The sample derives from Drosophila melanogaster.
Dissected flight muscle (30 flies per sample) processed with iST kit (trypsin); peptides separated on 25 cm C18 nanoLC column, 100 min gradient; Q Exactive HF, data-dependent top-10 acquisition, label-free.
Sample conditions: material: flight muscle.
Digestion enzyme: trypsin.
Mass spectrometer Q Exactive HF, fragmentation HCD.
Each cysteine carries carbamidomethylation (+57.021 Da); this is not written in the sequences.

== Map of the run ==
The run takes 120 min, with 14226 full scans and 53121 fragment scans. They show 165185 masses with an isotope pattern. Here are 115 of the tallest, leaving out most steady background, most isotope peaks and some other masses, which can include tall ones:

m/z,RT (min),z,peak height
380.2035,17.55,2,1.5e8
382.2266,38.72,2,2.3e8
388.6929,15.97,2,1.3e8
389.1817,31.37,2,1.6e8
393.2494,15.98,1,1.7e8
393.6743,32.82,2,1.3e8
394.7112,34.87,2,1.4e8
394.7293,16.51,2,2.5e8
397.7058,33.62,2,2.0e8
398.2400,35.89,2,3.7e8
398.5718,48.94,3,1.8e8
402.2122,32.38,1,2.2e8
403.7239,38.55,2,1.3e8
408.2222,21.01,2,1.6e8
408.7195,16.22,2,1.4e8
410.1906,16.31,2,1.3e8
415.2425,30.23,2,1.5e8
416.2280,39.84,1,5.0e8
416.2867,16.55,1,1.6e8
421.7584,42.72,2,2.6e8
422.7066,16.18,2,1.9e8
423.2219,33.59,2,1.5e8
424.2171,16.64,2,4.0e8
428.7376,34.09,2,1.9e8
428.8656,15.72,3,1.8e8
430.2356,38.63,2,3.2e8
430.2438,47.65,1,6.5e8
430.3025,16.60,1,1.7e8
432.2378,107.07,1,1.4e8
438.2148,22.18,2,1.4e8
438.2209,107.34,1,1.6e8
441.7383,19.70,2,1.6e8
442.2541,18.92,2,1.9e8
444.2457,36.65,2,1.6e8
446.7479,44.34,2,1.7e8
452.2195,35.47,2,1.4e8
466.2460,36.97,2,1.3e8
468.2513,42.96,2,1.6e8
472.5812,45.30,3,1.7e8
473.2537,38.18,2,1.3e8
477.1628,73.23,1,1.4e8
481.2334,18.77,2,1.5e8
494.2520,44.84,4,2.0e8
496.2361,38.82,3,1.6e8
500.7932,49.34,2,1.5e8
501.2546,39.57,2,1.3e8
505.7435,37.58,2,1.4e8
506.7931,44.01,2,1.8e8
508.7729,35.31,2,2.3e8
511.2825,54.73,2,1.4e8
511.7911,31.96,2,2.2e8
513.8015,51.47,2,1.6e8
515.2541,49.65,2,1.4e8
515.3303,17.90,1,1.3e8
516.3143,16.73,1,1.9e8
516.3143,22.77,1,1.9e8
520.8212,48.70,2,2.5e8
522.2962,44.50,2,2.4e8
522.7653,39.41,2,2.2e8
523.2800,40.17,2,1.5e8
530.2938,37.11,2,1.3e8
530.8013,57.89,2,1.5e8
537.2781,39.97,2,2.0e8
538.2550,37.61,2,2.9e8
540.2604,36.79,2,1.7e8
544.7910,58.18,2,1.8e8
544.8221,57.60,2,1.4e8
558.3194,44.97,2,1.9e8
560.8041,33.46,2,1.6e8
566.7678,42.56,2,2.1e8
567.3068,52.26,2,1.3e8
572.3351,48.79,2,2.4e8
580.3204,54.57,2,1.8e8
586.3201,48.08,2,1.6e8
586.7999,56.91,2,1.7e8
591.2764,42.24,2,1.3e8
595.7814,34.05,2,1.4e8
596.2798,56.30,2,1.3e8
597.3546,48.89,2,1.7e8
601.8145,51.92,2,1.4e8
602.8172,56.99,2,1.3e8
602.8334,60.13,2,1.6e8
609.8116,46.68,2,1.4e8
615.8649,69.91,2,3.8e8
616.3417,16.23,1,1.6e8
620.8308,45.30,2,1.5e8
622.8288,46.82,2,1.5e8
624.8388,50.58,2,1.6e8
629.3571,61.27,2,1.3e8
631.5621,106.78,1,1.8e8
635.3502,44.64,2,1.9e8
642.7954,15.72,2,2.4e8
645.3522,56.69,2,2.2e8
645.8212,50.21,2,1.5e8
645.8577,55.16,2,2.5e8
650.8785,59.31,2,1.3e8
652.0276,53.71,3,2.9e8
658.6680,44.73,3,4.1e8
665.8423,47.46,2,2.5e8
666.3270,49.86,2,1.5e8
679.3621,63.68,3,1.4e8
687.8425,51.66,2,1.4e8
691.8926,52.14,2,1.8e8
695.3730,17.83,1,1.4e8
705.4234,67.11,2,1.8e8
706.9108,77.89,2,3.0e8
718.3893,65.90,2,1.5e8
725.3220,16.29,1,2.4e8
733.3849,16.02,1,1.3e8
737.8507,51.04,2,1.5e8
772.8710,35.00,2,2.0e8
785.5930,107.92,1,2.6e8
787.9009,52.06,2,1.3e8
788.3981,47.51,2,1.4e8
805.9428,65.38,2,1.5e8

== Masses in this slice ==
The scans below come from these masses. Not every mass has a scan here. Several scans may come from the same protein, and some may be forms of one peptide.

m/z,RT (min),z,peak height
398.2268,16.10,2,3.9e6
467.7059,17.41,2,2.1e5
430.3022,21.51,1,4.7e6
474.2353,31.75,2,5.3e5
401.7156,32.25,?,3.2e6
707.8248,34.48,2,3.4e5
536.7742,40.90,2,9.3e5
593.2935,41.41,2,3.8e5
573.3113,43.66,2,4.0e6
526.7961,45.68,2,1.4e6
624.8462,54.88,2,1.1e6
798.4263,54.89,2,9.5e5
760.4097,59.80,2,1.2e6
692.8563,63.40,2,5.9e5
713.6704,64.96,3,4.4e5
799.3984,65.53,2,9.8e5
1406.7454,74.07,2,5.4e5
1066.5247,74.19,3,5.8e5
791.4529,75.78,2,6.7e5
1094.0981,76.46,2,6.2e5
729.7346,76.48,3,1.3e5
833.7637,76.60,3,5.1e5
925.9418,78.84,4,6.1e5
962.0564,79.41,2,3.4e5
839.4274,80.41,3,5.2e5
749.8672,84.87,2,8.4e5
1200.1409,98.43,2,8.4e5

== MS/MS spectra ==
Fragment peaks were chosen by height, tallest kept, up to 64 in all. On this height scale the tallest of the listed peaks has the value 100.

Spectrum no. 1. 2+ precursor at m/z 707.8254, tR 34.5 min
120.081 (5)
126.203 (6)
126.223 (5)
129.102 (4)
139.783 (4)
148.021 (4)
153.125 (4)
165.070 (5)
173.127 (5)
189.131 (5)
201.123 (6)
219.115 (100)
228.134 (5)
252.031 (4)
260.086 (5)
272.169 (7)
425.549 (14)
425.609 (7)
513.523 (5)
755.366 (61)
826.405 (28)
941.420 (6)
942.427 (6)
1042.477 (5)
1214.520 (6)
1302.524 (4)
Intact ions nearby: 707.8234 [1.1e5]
Suggested sequence: LSGDTDAPEEQPR (confidence 99%)
From: Beta galactosidase, isoform A (Gal, Q9VMJ5)
Fragment annotation: y2 at 272.169; y6 at 755.366; y7 at 826.405; y8 at 941.420; y9 at 1042.477; y11 at 1214.520; b2 at 201.123; a2 at 173.127; internal-SGD at 260.086; y8 isotope at 942.427

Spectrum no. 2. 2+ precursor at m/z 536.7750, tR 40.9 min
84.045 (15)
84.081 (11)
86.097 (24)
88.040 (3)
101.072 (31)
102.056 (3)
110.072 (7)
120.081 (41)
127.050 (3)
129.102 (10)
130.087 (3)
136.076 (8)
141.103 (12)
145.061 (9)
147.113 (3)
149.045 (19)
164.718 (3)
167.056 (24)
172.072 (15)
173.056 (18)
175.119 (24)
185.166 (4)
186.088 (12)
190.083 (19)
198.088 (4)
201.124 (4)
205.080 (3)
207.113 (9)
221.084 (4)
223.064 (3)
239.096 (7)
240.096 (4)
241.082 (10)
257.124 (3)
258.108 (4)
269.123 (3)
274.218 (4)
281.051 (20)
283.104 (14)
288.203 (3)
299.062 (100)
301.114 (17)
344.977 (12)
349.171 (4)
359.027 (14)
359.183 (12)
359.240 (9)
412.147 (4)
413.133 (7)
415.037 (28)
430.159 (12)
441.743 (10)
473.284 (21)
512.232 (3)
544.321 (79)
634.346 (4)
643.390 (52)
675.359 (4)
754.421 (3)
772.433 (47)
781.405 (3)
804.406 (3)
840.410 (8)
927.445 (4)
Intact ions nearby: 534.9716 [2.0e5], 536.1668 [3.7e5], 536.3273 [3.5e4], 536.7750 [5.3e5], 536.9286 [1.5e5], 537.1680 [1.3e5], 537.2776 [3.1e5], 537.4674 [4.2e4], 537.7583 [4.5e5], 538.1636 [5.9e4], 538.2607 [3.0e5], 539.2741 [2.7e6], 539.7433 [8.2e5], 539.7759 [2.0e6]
Suggested sequence: DGQEVANALR (confidence 99%)
From: Beta galactosidase, isoform A (Gal, Q9VMJ5)
Fragment annotation: y1 at 175.119; y2 at 288.203; y3 at 359.240; y4 at 473.284; y5 at 544.321; y6 at 643.390; y7 at 772.433; b2 at 173.056; b3 at 301.114; b4 at 430.159; y7-H2O at 754.421; y8-H2O(2+) at 441.743; b3-H2O at 283.104; b4-H2O at 412.147; b4-NH3 at 413.133; a1 at 88.040; a2 at 145.061; internal-GQ at 186.088; internal-QE-H2O at 240.096; internal-ANA at 257.124; internal-QE at 258.108; imm. E-H2O at 84.045; imm. L/I at 86.097; imm. Q at 101.072; imm. E at 102.056

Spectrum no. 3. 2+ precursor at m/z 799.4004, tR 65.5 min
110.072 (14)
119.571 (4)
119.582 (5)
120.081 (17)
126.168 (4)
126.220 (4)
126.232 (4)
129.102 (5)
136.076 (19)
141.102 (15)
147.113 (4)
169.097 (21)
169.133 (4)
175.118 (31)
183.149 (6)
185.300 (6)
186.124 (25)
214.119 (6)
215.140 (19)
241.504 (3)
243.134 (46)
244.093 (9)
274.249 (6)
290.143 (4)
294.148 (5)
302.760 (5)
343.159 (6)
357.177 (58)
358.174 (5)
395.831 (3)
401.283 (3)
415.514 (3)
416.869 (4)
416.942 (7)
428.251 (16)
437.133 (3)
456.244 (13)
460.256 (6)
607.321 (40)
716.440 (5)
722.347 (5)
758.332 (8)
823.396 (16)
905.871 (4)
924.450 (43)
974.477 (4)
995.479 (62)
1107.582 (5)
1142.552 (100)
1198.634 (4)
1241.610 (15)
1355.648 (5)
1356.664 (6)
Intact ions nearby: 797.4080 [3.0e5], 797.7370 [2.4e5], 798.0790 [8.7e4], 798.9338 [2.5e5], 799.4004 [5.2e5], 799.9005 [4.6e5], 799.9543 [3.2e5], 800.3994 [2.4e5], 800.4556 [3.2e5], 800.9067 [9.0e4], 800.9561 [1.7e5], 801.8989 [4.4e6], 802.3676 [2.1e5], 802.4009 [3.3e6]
Suggested sequence: IENVFATTDFGIDR (confidence 99%)
From: Beta galactosidase, isoform A (Gal, Q9VMJ5)
Fragment annotation: y1 at 175.118; y2 at 290.143; y4 at 460.256; y5 at 607.321; y6 at 722.347; y7 at 823.396; y8 at 924.450; y9 at 995.479; y10 at 1142.552; y11 at 1241.610; y12 at 1355.648; b2 at 243.134; b3 at 357.177; b4 at 456.244; a2 at 215.140; a4 at 428.251; internal-NV-CO at 186.124; internal-NV at 214.119; internal-EN at 244.093; internal-ENV at 343.159; imm. F at 120.081

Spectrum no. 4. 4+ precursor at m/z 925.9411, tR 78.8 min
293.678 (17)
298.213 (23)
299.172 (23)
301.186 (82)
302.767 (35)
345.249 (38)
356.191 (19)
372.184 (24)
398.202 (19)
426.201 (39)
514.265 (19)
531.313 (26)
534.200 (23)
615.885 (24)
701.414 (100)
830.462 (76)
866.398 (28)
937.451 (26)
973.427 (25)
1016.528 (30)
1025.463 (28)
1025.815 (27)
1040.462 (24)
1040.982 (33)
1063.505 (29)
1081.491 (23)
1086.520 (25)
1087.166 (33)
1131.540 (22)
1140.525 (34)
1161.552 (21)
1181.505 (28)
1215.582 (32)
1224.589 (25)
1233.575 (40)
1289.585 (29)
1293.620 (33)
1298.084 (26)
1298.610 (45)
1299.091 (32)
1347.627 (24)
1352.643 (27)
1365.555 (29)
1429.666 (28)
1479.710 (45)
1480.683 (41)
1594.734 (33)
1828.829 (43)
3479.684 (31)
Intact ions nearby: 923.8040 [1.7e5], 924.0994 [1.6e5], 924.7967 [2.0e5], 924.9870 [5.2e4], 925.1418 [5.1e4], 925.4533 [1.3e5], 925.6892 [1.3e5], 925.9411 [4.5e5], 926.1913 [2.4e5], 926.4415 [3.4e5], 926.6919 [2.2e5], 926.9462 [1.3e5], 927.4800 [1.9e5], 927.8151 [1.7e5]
Suggested sequence: ASGLNALDTYVEWSLHNPHDGEYNWEGIADVVK via the M+1 peak (confidence 98%)
From: Beta galactosidase, isoform A (Gal, Q9VMJ5)
Fragment annotation: y3 at 345.249; y5 at 531.313; y7 at 701.414; y8 at 830.462; y9 at 1016.528; y13 at 1479.710; y14 at 1594.734; y15(2+) at 866.398; y16 at 1828.829; y18(2+) at 1040.462; y20(2+) at 1140.525; y21(2+) at 1233.575; y22(2+) at 1298.084; y23(2+) at 1347.627; y28(3+) at 1086.520; b6 at 514.265; y20-H2O(2+) at 1131.540; y21-H2O(2+) at 1224.589; y22-NH3(2+) at 1289.585; b5-NH3 at 426.201; internal-LNA at 299.172; internal-GLNA at 356.191; internal-SGLN at 372.184

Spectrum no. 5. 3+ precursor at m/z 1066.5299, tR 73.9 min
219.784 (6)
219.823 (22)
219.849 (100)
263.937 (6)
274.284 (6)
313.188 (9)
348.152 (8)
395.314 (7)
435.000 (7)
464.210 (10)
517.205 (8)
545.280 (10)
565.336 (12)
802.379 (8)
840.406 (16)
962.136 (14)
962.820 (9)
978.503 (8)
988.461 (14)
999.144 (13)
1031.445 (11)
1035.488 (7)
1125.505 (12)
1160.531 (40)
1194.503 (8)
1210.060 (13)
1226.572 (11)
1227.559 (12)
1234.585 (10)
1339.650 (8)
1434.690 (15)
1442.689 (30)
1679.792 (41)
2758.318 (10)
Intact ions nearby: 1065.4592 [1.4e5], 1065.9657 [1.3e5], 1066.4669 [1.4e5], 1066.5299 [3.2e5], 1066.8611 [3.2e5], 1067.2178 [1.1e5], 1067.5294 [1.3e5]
Suggested sequence: ALQPTGPLVNSEFYPGWLTHWQEQNQR via the M+1 peak (confidence 90%)
From: Beta galactosidase, isoform A (Gal, Q9VMJ5)
Fragment annotation: y4 at 545.280; y6 at 802.379; y7 at 988.461; y8 at 1125.505; y9 at 1226.572; y10 at 1339.650; y13 at 1679.792; y13(2+) at 840.406; y18(2+) at 1160.531; y19(2+) at 1210.060; y24(2+) at 1442.689; y24(3+) at 962.136; b3 at 313.188; internal-PTGPLV at 565.336

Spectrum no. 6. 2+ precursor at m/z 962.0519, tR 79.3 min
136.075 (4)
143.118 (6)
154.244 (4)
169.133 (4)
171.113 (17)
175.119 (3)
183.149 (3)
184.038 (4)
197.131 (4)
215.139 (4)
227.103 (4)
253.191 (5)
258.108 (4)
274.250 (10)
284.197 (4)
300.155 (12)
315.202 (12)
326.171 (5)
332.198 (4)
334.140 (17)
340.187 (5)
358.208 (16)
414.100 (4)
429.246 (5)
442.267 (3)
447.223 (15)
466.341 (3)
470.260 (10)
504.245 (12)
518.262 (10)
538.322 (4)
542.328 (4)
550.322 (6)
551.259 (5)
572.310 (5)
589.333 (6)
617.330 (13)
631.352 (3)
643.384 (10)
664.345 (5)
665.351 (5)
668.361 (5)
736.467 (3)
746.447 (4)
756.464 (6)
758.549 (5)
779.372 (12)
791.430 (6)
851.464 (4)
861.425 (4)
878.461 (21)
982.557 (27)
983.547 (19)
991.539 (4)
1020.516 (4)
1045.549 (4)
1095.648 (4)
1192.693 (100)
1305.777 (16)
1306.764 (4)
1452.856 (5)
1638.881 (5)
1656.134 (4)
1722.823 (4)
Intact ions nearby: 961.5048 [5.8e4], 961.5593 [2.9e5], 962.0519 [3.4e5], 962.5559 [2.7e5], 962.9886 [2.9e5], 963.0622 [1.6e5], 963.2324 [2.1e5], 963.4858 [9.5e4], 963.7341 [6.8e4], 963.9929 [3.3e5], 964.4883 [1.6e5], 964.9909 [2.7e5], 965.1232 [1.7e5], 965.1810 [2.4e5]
Suggested sequence: AVIGEFLPLPEITLNPAK via the M+1 peak (confidence 99%)
From: Beta galactosidase, isoform A (Gal, Q9VMJ5)
Fragment annotation: y3 at 315.202; y4 at 429.246; y5 at 542.328; y7 at 756.464; y9 at 982.557; y10 at 1095.648; y11 at 1192.693; y12 at 1305.777; y13 at 1452.856; b2 at 171.113; b3 at 284.197; b5 at 470.260; b6 at 617.330; a2 at 143.118; a5 at 442.267; a6 at 589.333; internal-IT at 215.139; internal-PE at 227.103; internal-IGE at 300.155; internal-GEF at 334.140; internal-LPE at 340.187; internal-IGEF at 447.223; internal-PLPEI at 550.322; internal-PEITLN at 668.361

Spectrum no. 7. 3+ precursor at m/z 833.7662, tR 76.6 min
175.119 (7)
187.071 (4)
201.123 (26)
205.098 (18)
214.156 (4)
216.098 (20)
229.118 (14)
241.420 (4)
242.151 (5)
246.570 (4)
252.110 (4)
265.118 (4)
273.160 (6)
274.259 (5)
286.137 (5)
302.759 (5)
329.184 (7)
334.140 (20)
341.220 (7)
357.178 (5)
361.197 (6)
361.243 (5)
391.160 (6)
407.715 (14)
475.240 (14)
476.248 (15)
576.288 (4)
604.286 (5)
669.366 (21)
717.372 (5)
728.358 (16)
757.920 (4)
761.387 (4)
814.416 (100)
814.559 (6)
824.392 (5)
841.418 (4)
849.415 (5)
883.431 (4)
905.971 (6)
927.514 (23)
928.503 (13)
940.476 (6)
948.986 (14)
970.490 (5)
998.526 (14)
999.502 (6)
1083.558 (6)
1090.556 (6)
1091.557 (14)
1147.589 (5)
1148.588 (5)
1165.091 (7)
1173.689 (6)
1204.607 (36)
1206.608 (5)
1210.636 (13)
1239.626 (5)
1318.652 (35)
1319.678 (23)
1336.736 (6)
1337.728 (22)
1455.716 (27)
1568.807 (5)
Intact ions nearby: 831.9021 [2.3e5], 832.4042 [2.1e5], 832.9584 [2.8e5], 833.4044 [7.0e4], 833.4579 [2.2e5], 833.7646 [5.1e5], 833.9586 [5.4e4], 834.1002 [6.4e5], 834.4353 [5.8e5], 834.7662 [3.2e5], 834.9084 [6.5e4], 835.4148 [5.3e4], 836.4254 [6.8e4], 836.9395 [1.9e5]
Suggested sequence: GIFGEVSLQLHNGGYLPLENWR (confidence 99%)
From: Beta galactosidase, isoform A (Gal, Q9VMJ5)
Fragment annotation: y1 at 175.119; y2 at 361.197; y3 at 475.240; y4 at 604.286; y5 at 717.372; y6 at 814.416; y6(2+) at 407.715; y7 at 927.514; y8 at 1090.556; y9 at 1147.589; y10 at 1204.607; y11 at 1318.652; y12 at 1455.716; y12(2+) at 728.358; y13 at 1568.807; y16(2+) at 948.986; y17(2+) at 998.526; y19(2+) at 1091.557; y20(2+) at 1165.091; y16-NH3(2+) at 940.476; internal-GE at 187.071; internal-SL at 201.123; internal-FG at 205.098; internal-LQ-CO at 214.156; internal-EV at 229.118; internal-LQ at 242.151; internal-HN at 252.110; internal-GEV at 286.137; internal-SLQ at 329.184; internal-FGE at 334.140; internal-LEN at 357.178; y9 isotope at 1148.588

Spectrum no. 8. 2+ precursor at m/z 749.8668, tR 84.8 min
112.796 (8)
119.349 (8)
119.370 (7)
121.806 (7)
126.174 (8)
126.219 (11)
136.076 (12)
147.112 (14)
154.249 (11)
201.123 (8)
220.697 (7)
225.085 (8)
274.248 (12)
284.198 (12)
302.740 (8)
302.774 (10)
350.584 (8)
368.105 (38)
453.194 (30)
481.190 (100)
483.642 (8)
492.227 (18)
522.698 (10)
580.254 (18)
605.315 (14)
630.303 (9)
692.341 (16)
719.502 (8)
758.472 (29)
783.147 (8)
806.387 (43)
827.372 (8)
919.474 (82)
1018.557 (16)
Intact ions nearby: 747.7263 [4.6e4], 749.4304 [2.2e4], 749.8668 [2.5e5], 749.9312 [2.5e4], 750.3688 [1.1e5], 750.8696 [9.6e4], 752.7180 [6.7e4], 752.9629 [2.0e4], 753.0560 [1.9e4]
Suggested sequence: not identified

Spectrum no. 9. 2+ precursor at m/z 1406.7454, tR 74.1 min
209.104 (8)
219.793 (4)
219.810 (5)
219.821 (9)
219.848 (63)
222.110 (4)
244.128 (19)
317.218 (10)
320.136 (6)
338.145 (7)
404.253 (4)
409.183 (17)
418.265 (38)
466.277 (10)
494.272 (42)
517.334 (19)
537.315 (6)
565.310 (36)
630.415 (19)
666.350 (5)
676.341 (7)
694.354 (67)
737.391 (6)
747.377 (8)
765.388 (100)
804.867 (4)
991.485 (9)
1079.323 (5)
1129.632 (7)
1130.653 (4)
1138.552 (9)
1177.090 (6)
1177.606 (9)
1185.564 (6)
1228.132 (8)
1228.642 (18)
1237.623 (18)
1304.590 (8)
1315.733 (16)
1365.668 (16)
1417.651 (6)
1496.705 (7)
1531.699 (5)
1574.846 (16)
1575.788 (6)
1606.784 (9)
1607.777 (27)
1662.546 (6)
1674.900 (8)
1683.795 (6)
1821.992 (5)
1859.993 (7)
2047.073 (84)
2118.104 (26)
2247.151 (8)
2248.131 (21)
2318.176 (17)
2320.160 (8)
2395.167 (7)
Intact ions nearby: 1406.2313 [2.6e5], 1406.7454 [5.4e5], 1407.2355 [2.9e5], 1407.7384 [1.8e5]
Suggested sequence: unassigned
Several fragments fit a peptide of similar m/z: TAAIHAEAPEFVQMSVEQEILVTGIK/2 at m/z 1406.24, with b3 at 244.128; y3 at 317.218; y4 at 418.265; b5 at 494.272; y5 at 517.334; b6 at 565.310; y6 at 630.415; b7 at 694.354; b8 at 765.388; b10 at 991.485; b11 at 1138.552; b12 at 1237.623; y14 at 1574.846; y18 at 2047.073; y19 at 2118.104; y20 at 2247.151

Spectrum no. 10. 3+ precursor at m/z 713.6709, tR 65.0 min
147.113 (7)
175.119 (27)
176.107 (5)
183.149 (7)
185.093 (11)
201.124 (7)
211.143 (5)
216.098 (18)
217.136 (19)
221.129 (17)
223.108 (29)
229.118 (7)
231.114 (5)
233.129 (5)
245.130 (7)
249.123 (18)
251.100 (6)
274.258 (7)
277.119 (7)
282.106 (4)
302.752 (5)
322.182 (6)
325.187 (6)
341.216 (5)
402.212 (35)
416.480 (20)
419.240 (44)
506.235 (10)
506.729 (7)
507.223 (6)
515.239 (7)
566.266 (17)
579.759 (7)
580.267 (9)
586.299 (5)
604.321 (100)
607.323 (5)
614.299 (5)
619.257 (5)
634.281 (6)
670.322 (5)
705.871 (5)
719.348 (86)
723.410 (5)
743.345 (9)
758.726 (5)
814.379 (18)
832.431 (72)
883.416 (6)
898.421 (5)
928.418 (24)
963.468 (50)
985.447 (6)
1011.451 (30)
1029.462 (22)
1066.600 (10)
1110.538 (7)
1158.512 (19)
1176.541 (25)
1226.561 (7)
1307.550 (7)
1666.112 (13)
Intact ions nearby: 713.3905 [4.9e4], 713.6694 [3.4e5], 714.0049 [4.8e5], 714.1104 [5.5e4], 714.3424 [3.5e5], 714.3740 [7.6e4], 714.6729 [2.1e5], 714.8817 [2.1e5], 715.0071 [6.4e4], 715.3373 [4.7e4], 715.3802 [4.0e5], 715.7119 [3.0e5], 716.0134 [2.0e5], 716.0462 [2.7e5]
Suggested sequence: FTIDHEANTFMLDGQPFR (confidence 99%)
From: Beta galactosidase, isoform A (Gal, Q9VMJ5)
Fragment annotation: y1 at 175.119; y2 at 322.182; y3 at 419.240; y5 at 604.321; y6 at 719.348; y7 at 832.431; y8 at 963.468; y9 at 1110.538; b2 at 249.123; b5 at 614.299; b6 at 743.345; b7 at 814.379; b8 at 928.418; b9 at 1029.462; b9(2+) at 515.239; b10 at 1176.541; b11 at 1307.550; y3-NH3 at 402.212; b2-H2O at 231.114; b9-H2O at 1011.451; b9-H2O(2+) at 506.235; b9-NH3(2+) at 506.729; b10-H2O at 1158.512; b10-H2O(2+) at 579.759; b10-NH3(2+) at 580.267; a2 at 221.129; a5 at 586.299; internal-ID-CO at 201.124; internal-NT at 216.098; internal-ML-CO at 217.136; internal-ID at 229.118; internal-ML at 245.130

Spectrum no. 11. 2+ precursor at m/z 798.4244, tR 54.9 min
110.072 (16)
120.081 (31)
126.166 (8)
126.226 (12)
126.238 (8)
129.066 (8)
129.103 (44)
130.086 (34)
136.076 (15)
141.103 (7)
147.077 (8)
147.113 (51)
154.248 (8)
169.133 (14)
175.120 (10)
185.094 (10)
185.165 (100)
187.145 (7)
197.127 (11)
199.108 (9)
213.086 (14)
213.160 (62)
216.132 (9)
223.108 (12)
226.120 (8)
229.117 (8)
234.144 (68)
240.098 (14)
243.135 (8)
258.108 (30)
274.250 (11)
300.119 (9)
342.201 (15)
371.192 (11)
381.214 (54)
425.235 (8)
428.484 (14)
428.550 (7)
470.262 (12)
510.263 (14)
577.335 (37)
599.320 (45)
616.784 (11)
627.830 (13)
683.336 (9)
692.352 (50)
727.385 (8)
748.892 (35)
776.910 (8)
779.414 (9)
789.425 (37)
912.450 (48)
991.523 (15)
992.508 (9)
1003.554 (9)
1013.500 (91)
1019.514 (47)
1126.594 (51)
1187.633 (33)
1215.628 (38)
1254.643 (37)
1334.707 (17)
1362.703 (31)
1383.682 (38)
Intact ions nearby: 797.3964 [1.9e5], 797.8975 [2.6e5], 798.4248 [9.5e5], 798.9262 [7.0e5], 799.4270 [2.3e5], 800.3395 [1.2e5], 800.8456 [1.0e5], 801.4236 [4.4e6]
Suggested sequence: unknown

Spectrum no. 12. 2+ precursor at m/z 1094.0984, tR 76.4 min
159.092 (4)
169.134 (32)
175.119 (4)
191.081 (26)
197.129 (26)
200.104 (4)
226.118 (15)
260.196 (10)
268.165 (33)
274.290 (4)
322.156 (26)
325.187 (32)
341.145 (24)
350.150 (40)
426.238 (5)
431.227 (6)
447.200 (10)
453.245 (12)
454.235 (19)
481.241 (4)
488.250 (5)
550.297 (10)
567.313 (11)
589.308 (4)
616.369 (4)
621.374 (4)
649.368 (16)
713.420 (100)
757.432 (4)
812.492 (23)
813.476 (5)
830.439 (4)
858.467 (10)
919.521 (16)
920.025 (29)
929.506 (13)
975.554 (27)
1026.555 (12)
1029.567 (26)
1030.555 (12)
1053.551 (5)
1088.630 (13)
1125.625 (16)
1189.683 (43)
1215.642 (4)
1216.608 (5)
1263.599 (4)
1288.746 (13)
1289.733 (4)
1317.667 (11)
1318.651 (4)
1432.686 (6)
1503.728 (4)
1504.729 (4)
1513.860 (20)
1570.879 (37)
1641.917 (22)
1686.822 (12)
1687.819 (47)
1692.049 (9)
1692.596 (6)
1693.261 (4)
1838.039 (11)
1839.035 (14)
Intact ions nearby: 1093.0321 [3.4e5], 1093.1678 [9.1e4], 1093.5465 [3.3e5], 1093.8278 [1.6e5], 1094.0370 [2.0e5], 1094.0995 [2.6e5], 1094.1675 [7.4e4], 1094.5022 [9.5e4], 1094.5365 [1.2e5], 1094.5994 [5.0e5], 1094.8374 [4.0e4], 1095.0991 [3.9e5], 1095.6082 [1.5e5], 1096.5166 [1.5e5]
Suggested sequence: YWPVAGPQVTLYVPNEILK (confidence 99%)
From: Beta galactosidase, isoform A (Gal, Q9VMJ5)
Fragment annotation: y2 at 260.196; y5 at 616.369; y6 at 713.420; y7 at 812.492; y8 at 975.554; y9 at 1088.630; y10 at 1189.683; y11 at 1288.746; y13 at 1513.860; y13(2+) at 757.432; y14 at 1570.879; y15 at 1641.917; y17 at 1838.039; y17(2+) at 919.521; b2 at 350.150; b3 at 447.200; a2 at 322.156; internal-PV-CO at 169.134; internal-PV at 197.129; internal-PQ at 226.118; internal-PVA at 268.165; internal-PQV at 325.187; internal-PNE at 341.145; internal-PVAGPQ at 550.297; internal-PNEIL at 567.313; imm. W at 159.092; y17(2+) isotope at 920.025; y17 isotope at 1839.035

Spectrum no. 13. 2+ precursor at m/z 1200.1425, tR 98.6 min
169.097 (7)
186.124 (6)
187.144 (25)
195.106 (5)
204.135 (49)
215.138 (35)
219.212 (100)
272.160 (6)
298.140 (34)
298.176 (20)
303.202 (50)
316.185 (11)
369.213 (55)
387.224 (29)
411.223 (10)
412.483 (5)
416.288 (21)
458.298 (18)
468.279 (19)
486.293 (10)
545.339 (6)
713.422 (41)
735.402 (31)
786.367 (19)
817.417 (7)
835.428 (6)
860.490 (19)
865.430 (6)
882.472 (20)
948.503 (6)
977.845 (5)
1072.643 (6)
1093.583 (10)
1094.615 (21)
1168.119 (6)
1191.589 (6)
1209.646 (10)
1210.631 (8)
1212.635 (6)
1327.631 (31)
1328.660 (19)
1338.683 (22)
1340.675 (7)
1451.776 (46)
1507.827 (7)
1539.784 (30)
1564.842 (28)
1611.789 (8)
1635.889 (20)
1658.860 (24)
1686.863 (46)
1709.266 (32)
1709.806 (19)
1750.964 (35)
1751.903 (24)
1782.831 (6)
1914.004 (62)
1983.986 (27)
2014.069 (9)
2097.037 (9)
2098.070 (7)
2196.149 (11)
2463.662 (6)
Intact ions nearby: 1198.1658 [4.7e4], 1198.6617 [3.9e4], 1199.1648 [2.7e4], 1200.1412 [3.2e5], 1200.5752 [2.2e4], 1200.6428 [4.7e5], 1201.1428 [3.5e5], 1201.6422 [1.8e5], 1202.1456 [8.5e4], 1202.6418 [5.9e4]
Suggested sequence: no confident match

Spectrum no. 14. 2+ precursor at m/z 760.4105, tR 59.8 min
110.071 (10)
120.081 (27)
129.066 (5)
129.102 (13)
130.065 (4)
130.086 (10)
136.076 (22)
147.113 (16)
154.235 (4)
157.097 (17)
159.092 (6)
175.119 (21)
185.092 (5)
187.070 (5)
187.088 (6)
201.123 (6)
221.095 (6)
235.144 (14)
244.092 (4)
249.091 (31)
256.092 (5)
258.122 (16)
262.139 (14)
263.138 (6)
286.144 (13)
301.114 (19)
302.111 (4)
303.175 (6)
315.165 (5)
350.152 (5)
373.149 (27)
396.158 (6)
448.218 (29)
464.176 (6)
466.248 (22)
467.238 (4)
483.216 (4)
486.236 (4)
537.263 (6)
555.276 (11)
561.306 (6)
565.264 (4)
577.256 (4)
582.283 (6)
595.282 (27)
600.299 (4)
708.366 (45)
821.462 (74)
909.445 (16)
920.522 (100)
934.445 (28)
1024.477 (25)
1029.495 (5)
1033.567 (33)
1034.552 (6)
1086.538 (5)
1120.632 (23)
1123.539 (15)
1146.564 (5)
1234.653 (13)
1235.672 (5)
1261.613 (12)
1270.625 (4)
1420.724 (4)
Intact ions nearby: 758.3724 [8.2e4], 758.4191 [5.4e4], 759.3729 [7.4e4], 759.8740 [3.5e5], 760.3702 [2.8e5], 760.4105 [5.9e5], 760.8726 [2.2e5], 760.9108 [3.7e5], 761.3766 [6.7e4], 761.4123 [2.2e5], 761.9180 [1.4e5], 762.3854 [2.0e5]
Suggested sequence: VGENSLVILEYQR (confidence 99%)
From: Beta galactosidase, isoform A (Gal, Q9VMJ5)
Fragment annotation: y1 at 175.119; y2 at 303.175; y3 at 466.248; y4 at 595.282; y5 at 708.366; y6 at 821.462; y7 at 920.522; y9 at 1120.632; y12 at 1420.724; b2 at 157.097; b3 at 286.144; b6 at 600.299; b6-H2O at 582.283; a2 at 129.102; internal-GE at 187.070; internal-SL at 201.123; internal-EN at 244.092; internal-GEN at 301.114; internal-NSL at 315.165; imm. Y at 136.076
Probably co-isolated: M(ox)TFVDGQYIWDK/2 at m/z 759.85, with y1 at 147.113; b2 at 249.091; y2 at 262.139; b3 at 396.158; y3 at 448.218; y4 at 561.306; y7 at 909.445; y8 at 1024.477; y9 at 1123.539

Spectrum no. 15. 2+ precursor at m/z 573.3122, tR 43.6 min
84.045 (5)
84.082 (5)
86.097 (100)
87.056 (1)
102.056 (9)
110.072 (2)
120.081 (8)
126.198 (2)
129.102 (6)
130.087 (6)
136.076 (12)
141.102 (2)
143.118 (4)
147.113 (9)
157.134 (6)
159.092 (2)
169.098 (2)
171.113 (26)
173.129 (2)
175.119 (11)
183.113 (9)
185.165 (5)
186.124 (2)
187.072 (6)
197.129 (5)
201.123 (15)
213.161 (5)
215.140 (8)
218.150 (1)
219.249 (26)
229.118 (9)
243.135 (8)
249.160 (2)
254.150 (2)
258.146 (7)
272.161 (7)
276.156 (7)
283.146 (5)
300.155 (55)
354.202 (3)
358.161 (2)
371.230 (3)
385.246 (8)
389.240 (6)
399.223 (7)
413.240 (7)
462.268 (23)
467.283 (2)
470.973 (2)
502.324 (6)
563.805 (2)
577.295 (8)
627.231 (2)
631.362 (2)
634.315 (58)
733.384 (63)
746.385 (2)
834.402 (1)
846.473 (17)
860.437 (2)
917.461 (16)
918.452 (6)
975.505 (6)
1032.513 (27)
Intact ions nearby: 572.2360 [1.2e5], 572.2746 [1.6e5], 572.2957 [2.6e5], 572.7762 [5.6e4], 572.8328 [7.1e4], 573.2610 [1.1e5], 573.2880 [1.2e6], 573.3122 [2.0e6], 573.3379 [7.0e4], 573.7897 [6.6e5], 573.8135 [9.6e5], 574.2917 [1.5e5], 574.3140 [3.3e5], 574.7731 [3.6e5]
Suggested sequence: IGEIVGDSTVR (confidence 99%)
From: GH19557p (Dmel\CG42371, B7YZZ0)
Fragment annotation: y1 at 175.119; y4 at 462.268; y5 at 577.295; y6 at 634.315; y7 at 733.384; y8 at 846.473; y9 at 975.505; b2 at 171.113; b3 at 300.155; b4 at 413.240; a2 at 143.118; a3 at 272.161; a4 at 385.246; internal-TV-CO at 173.129; internal-TV-H2O at 183.113; internal-IV-CO at 185.165; internal-GE at 187.072; internal-TV at 201.123; internal-IV at 213.161; internal-EI-CO at 215.140; internal-EI at 243.135; internal-GEIV at 399.223; imm. E-H2O at 84.045; imm. L/I at 86.097; imm. E at 102.056
Probably co-isolated: LDGNDELLEK/2 at m/z 573.29, with y1 at 147.113; b2 at 229.118; y2 at 276.156; y3 at 389.240; y4 at 502.324; y5 at 631.362; y7 at 860.437; y8 at 917.461

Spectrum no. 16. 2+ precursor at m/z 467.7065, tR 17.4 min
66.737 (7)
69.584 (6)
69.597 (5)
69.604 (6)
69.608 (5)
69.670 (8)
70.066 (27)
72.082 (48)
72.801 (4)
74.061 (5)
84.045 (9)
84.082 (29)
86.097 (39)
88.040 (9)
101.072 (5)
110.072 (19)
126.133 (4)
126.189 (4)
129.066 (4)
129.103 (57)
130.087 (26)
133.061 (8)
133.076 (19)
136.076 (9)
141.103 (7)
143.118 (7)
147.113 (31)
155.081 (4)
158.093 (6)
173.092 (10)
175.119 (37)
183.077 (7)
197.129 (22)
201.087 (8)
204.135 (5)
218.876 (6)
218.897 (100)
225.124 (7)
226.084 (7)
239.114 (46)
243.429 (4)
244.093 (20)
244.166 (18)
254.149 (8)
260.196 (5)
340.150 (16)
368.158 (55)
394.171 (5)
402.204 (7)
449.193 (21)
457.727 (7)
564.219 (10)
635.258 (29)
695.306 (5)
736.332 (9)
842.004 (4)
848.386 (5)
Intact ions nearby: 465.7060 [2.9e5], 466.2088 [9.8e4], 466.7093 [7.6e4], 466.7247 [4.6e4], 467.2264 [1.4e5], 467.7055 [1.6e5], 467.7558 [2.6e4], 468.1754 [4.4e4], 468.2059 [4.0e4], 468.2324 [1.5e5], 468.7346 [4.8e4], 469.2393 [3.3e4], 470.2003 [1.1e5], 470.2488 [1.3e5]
Suggested sequence: EAVADCNR (confidence 95%)
From: RE69804p (Tpr2, Q8IGL2)
Fragment annotation: y1 at 175.119; y3 at 449.193; y4 at 564.219; y5 at 635.258; b2 at 201.087; y1-NH3 at 158.093; b2-H2O at 183.077; a2 at 173.092; imm. V at 72.082; imm. E-H2O at 84.045; imm. D at 88.040

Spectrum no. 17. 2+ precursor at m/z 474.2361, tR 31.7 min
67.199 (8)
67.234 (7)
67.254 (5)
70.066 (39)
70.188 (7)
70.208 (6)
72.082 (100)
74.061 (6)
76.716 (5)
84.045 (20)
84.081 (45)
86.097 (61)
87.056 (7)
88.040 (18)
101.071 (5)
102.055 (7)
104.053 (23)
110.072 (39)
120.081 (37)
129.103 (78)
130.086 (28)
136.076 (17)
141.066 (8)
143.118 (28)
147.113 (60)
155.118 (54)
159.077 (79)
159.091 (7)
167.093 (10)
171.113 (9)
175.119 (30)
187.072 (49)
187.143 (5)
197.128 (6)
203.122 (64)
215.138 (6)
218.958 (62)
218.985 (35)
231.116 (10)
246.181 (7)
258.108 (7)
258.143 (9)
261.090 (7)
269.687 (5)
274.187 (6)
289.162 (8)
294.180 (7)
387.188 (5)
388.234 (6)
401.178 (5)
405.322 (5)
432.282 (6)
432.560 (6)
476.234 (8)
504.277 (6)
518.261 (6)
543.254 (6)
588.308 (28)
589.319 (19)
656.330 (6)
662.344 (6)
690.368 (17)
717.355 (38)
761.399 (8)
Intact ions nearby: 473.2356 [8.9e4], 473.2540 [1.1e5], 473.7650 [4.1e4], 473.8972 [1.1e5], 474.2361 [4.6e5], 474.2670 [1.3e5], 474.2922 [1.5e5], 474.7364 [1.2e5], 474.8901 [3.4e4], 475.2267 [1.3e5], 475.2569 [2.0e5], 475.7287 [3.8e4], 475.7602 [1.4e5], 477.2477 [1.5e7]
Suggested sequence: DAATIAEEK (confidence 98%)
From: RE69804p (Tpr2, Q8IGL2)
Fragment annotation: y1 at 147.113; y4 at 476.234; y5 at 589.319; y6 at 690.368; y7 at 761.399; b2 at 187.072; b3 at 258.108; y1-H2O at 129.103; y1-NH3 at 130.086; y2-H2O at 258.143; y3-H2O at 387.188; a1 at 88.040; a2 at 159.077; imm. T at 74.061; imm. E-H2O at 84.045; imm. K-NH3 at 84.081; imm. L/I at 86.097; imm. E at 102.055

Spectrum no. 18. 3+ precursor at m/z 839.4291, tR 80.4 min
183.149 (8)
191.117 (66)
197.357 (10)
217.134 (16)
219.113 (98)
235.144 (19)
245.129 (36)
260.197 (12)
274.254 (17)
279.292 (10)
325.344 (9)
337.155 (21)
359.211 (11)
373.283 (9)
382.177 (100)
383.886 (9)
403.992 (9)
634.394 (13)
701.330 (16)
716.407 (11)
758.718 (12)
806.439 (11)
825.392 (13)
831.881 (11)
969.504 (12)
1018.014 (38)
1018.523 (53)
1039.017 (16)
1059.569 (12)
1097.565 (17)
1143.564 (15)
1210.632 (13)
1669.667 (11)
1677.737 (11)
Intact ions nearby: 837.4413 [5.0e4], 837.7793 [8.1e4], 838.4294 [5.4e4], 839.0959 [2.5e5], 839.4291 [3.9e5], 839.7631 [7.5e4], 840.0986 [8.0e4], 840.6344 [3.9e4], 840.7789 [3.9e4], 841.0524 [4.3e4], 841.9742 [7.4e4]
Suggested sequence: AFYVPFLTDNHIQYGDFNLLK via the M+1 peak (confidence 99%)
From: Alpha-1,2-mannosyltransferase Alg9 (Alg9, Q9VBV8)
Fragment annotation: y2 at 260.197; y3 at 373.283; y5 at 634.394; y7 at 806.439; y8 at 969.504; y9 at 1097.565; y17(2+) at 1018.014; b2 at 219.113; b3 at 382.177; a2 at 191.117; internal-PF-CO at 217.134; internal-PF at 245.129; y17(2+) isotope at 1018.523

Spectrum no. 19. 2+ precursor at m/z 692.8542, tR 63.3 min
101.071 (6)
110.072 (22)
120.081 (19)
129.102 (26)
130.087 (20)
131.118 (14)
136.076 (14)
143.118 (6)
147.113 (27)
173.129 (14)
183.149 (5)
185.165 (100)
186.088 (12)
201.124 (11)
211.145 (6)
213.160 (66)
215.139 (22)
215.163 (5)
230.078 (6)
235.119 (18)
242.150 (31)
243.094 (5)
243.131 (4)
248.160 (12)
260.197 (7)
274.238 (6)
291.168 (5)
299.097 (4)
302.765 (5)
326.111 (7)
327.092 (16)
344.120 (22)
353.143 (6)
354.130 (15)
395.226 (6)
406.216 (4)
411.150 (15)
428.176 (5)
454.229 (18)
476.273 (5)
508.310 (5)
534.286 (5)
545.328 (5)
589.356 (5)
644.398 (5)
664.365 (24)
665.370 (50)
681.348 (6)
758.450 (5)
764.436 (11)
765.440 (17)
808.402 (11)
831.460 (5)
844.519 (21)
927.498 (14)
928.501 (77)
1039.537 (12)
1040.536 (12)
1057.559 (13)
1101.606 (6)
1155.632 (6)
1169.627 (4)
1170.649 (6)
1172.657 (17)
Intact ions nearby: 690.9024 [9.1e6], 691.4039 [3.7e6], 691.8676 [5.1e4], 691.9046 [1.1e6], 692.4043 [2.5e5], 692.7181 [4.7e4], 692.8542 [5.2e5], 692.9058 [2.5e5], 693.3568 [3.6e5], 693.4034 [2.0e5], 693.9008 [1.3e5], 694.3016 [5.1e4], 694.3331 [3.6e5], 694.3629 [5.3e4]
Suggested sequence: DNGGLPHWLFTK (confidence 99%)
From: Beta galactosidase, isoform A (Gal, Q9VMJ5)
Fragment annotation: y1 at 147.113; y2 at 248.160; y3 at 395.226; y4 at 508.310; y6 at 831.460; y7 at 928.501; y10 at 1155.632; b2 at 230.078; b4 at 344.120; y1-H2O at 129.102; y1-NH3 at 130.087; b4-H2O at 326.111; b4-NH3 at 327.092; internal-LPHW at 534.286; internal-PHWLF at 681.348; imm. H at 110.072; imm. F at 120.081

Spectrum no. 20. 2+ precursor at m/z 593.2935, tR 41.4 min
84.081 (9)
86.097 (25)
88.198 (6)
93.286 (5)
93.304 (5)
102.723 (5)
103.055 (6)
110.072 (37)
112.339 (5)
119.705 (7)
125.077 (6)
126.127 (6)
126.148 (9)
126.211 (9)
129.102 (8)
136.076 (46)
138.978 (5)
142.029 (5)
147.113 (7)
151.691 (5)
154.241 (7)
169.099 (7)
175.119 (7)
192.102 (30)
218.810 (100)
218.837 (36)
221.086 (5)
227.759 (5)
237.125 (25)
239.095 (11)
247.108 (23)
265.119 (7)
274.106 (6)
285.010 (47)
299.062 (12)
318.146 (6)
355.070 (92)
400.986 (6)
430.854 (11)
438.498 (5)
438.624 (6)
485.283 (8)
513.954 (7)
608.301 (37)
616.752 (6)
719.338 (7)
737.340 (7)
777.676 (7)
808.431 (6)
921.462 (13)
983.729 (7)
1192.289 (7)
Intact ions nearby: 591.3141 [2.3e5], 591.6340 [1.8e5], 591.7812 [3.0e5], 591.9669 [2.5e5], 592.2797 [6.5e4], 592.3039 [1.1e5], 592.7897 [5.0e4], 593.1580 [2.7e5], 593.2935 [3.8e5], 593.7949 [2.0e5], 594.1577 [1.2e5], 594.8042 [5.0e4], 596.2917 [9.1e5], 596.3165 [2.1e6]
Suggested sequence: YTALEPNYSK (confidence 90%)
From: Alpha-1,2-mannosyltransferase Alg9 (Alg9, Q9VBV8)
Fragment annotation: y1 at 147.113; y5 at 608.301; y6 at 737.340; y8 at 921.462; b2 at 265.119; y1-H2O at 129.102; y6-H2O at 719.338; b2-H2O at 247.108; b3-H2O at 318.146; a2 at 237.125; imm. K-NH3 at 84.081; imm. L/I at 86.097; imm. Y at 136.076

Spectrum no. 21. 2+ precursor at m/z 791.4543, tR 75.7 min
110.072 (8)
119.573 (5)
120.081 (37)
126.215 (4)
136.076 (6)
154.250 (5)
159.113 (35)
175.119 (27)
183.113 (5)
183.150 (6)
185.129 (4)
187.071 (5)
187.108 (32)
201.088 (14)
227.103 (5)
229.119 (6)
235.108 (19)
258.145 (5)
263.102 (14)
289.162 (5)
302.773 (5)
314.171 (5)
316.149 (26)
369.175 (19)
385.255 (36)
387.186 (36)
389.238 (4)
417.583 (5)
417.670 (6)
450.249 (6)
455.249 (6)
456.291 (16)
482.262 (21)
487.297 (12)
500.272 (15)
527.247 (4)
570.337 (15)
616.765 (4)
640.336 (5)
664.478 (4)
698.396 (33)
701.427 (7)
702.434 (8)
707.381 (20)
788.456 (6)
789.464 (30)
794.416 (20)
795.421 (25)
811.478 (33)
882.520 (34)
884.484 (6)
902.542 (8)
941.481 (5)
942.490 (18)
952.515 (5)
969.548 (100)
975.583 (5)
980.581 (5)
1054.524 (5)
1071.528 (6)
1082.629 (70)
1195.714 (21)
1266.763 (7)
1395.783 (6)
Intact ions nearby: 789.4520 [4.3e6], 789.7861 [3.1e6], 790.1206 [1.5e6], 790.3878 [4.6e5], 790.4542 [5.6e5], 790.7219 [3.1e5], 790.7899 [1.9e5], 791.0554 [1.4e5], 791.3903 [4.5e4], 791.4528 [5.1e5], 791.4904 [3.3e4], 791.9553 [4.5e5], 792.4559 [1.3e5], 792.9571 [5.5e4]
Suggested sequence: SVEALLSALQNAPLR (confidence 99%)
From: Actin-related protein 2/3 complex subunit 5 (Arpc5, Q9VQD8)
Fragment annotation: y1 at 175.119; y3 at 385.255; y4 at 456.291; y5 at 570.337; y6 at 698.396; y7 at 811.478; y8 at 882.520; y9 at 969.548; y10 at 1082.629; y11 at 1195.714; y12 at 1266.763; y13 at 1395.783; b2 at 187.108; b3 at 316.149; b4 at 387.186; b5 at 500.272; y9-NH3 at 952.515; b4-H2O at 369.175; b5-H2O at 482.262; a2 at 159.113; internal-AL at 185.129; internal-EA at 201.088; internal-VE at 229.119; internal-EAL at 314.171

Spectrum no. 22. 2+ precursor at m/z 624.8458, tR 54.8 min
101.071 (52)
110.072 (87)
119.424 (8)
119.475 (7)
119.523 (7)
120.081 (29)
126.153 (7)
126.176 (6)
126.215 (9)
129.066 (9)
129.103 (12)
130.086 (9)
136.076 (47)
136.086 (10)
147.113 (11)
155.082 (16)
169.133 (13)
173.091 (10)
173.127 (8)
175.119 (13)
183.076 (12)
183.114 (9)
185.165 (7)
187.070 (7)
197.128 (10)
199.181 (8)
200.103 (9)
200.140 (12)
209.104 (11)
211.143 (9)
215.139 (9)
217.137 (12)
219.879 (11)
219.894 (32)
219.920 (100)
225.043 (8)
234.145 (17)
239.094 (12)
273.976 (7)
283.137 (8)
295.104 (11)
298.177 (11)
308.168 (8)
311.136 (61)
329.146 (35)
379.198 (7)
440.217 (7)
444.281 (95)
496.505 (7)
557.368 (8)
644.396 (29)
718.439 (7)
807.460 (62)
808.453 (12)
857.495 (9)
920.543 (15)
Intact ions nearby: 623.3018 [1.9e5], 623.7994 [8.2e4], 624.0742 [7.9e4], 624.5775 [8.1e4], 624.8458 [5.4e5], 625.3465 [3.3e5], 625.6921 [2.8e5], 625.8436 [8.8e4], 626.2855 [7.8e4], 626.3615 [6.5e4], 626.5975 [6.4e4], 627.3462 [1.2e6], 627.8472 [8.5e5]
Suggested sequence: EAQIYSLPLSK (confidence 99%)
From: Beta galactosidase, isoform A (Gal, Q9VMJ5)
Fragment annotation: y1 at 147.113; y2 at 234.145; y4 at 444.281; y5 at 557.368; y6 at 644.396; y7 at 807.460; y8 at 920.543; b3 at 329.146; y1-H2O at 129.103; y1-NH3 at 130.086; b2-H2O at 183.076; b3-H2O at 311.136; a2 at 173.091; internal-SLP at 298.177; imm. Q at 101.071; imm. Y at 136.076

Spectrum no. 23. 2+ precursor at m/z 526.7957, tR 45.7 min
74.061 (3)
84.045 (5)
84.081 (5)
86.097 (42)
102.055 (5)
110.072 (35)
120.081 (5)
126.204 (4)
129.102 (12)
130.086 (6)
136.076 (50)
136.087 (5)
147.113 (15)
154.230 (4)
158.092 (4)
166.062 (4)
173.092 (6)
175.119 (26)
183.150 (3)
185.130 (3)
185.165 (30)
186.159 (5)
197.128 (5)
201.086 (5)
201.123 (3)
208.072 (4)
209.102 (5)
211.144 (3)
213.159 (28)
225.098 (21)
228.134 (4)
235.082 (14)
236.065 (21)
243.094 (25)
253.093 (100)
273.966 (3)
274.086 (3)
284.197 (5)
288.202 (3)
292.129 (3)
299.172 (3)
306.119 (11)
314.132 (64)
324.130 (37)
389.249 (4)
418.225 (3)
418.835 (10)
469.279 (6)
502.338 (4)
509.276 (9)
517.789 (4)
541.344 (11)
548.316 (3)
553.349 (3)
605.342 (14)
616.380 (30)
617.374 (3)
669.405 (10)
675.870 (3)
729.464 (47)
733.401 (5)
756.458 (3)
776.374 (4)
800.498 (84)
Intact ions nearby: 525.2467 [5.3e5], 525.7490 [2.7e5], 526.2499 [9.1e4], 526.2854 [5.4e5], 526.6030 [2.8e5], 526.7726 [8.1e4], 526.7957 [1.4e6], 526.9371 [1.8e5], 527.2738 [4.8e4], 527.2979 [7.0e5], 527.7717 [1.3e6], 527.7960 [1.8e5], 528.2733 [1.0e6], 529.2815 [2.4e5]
Suggested sequence: DHALNITLR (confidence 99%)
From: Actin-related protein 2/3 complex subunit 5 (Arpc5, Q9VQD8)
Fragment annotation: y1 at 175.119; y2 at 288.202; y3 at 389.249; y4 at 502.338; y5 at 616.380; y6 at 729.464; y7 at 800.498; y8(2+) at 469.279; b2 at 253.093; b3 at 324.130; y1-NH3 at 158.092; b2-H2O at 235.082; b3-H2O at 306.119; a2 at 225.098; prec-H2O(2+) at 517.789; internal-AL at 185.130; internal-HA at 209.102; internal-LN at 228.134; internal-ALN at 299.172; imm. T at 74.061; imm. L/I at 86.097; imm. H at 110.072

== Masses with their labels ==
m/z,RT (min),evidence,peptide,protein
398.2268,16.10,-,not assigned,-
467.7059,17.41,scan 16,EAVADCNR,Tpr2
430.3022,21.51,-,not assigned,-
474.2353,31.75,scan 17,DAATIAEEK,Tpr2
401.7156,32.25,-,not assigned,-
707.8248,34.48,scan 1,LSGDTDAPEEQPR,Gal
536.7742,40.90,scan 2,DGQEVANALR,Gal
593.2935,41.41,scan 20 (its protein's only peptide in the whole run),YTALEPNYSK,Alg9 (rests on one peptide)
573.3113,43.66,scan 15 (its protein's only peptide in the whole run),IGEIVGDSTVR,GH19557p (B7YZZ0) (rests on one peptide)
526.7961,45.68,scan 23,DHALNITLR,Arpc5
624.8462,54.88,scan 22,EAQIYSLPLSK,Gal
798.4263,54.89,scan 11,not assigned,-
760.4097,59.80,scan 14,VGENSLVILEYQR,Gal
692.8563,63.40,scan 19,DNGGLPHWLFTK,Gal
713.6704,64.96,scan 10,FTIDHEANTFMLDGQPFR,Gal
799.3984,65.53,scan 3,IENVFATTDFGIDR,Gal
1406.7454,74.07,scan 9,not assigned,-
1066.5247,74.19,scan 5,ALQPTGPLVNSEFYPGWLTHWQEQNQR via the M+1 peak,Gal
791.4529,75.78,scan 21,SVEALLSALQNAPLR,Arpc5
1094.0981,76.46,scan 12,YWPVAGPQVTLYVPNEILK,Gal
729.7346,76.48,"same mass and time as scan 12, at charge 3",YWPVAGPQVTLYVPNEILK,Gal
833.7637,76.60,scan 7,GIFGEVSLQLHNGGYLPLENWR,Gal
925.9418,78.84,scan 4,ASGLNALDTYVEWSLHNPHDGEYNWEGIADVVK via the M+1 peak,Gal
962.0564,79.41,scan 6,AVIGEFLPLPEITLNPAK via the M+1 peak,Gal
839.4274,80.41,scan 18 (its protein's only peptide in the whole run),AFYVPFLTDNHIQYGDFNLLK via the M+1 peak,Alg9 (rests on one peptide)
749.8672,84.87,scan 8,not assigned,-
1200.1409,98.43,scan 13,not assigned,-

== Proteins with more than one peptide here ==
- Scans 1, 2, 3, 4, 5, 6, 7, 10, 12, 14, 19 and 22: 12 peptides of Beta galactosidase, isoform A (Gal, Q9VMJ5). These scans cover residues 33-63, 88-120, 145-156, 246-259, 272-298, 300-309, 373-390, 478-488, 514-535 and 610-641 of its 672 residues.
- Scans 16 and 17: 2 peptides of RE69804p (Tpr2, Q8IGL2). These scans cover residues 44-52 and 333-340 of its 508 residues.
- Scans 18 and 20: 2 peptides of Alpha-1,2-mannosyltransferase Alg9 (Alg9, Q9VBV8). These scans cover residues 561-570 and 595-615 of its 623 residues.
- Scans 21 and 23: 2 peptides of Actin-related protein 2/3 complex subunit 5 (Arpc5, Q9VQD8). These scans cover residues 50-64 and 72-80 of its 151 residues.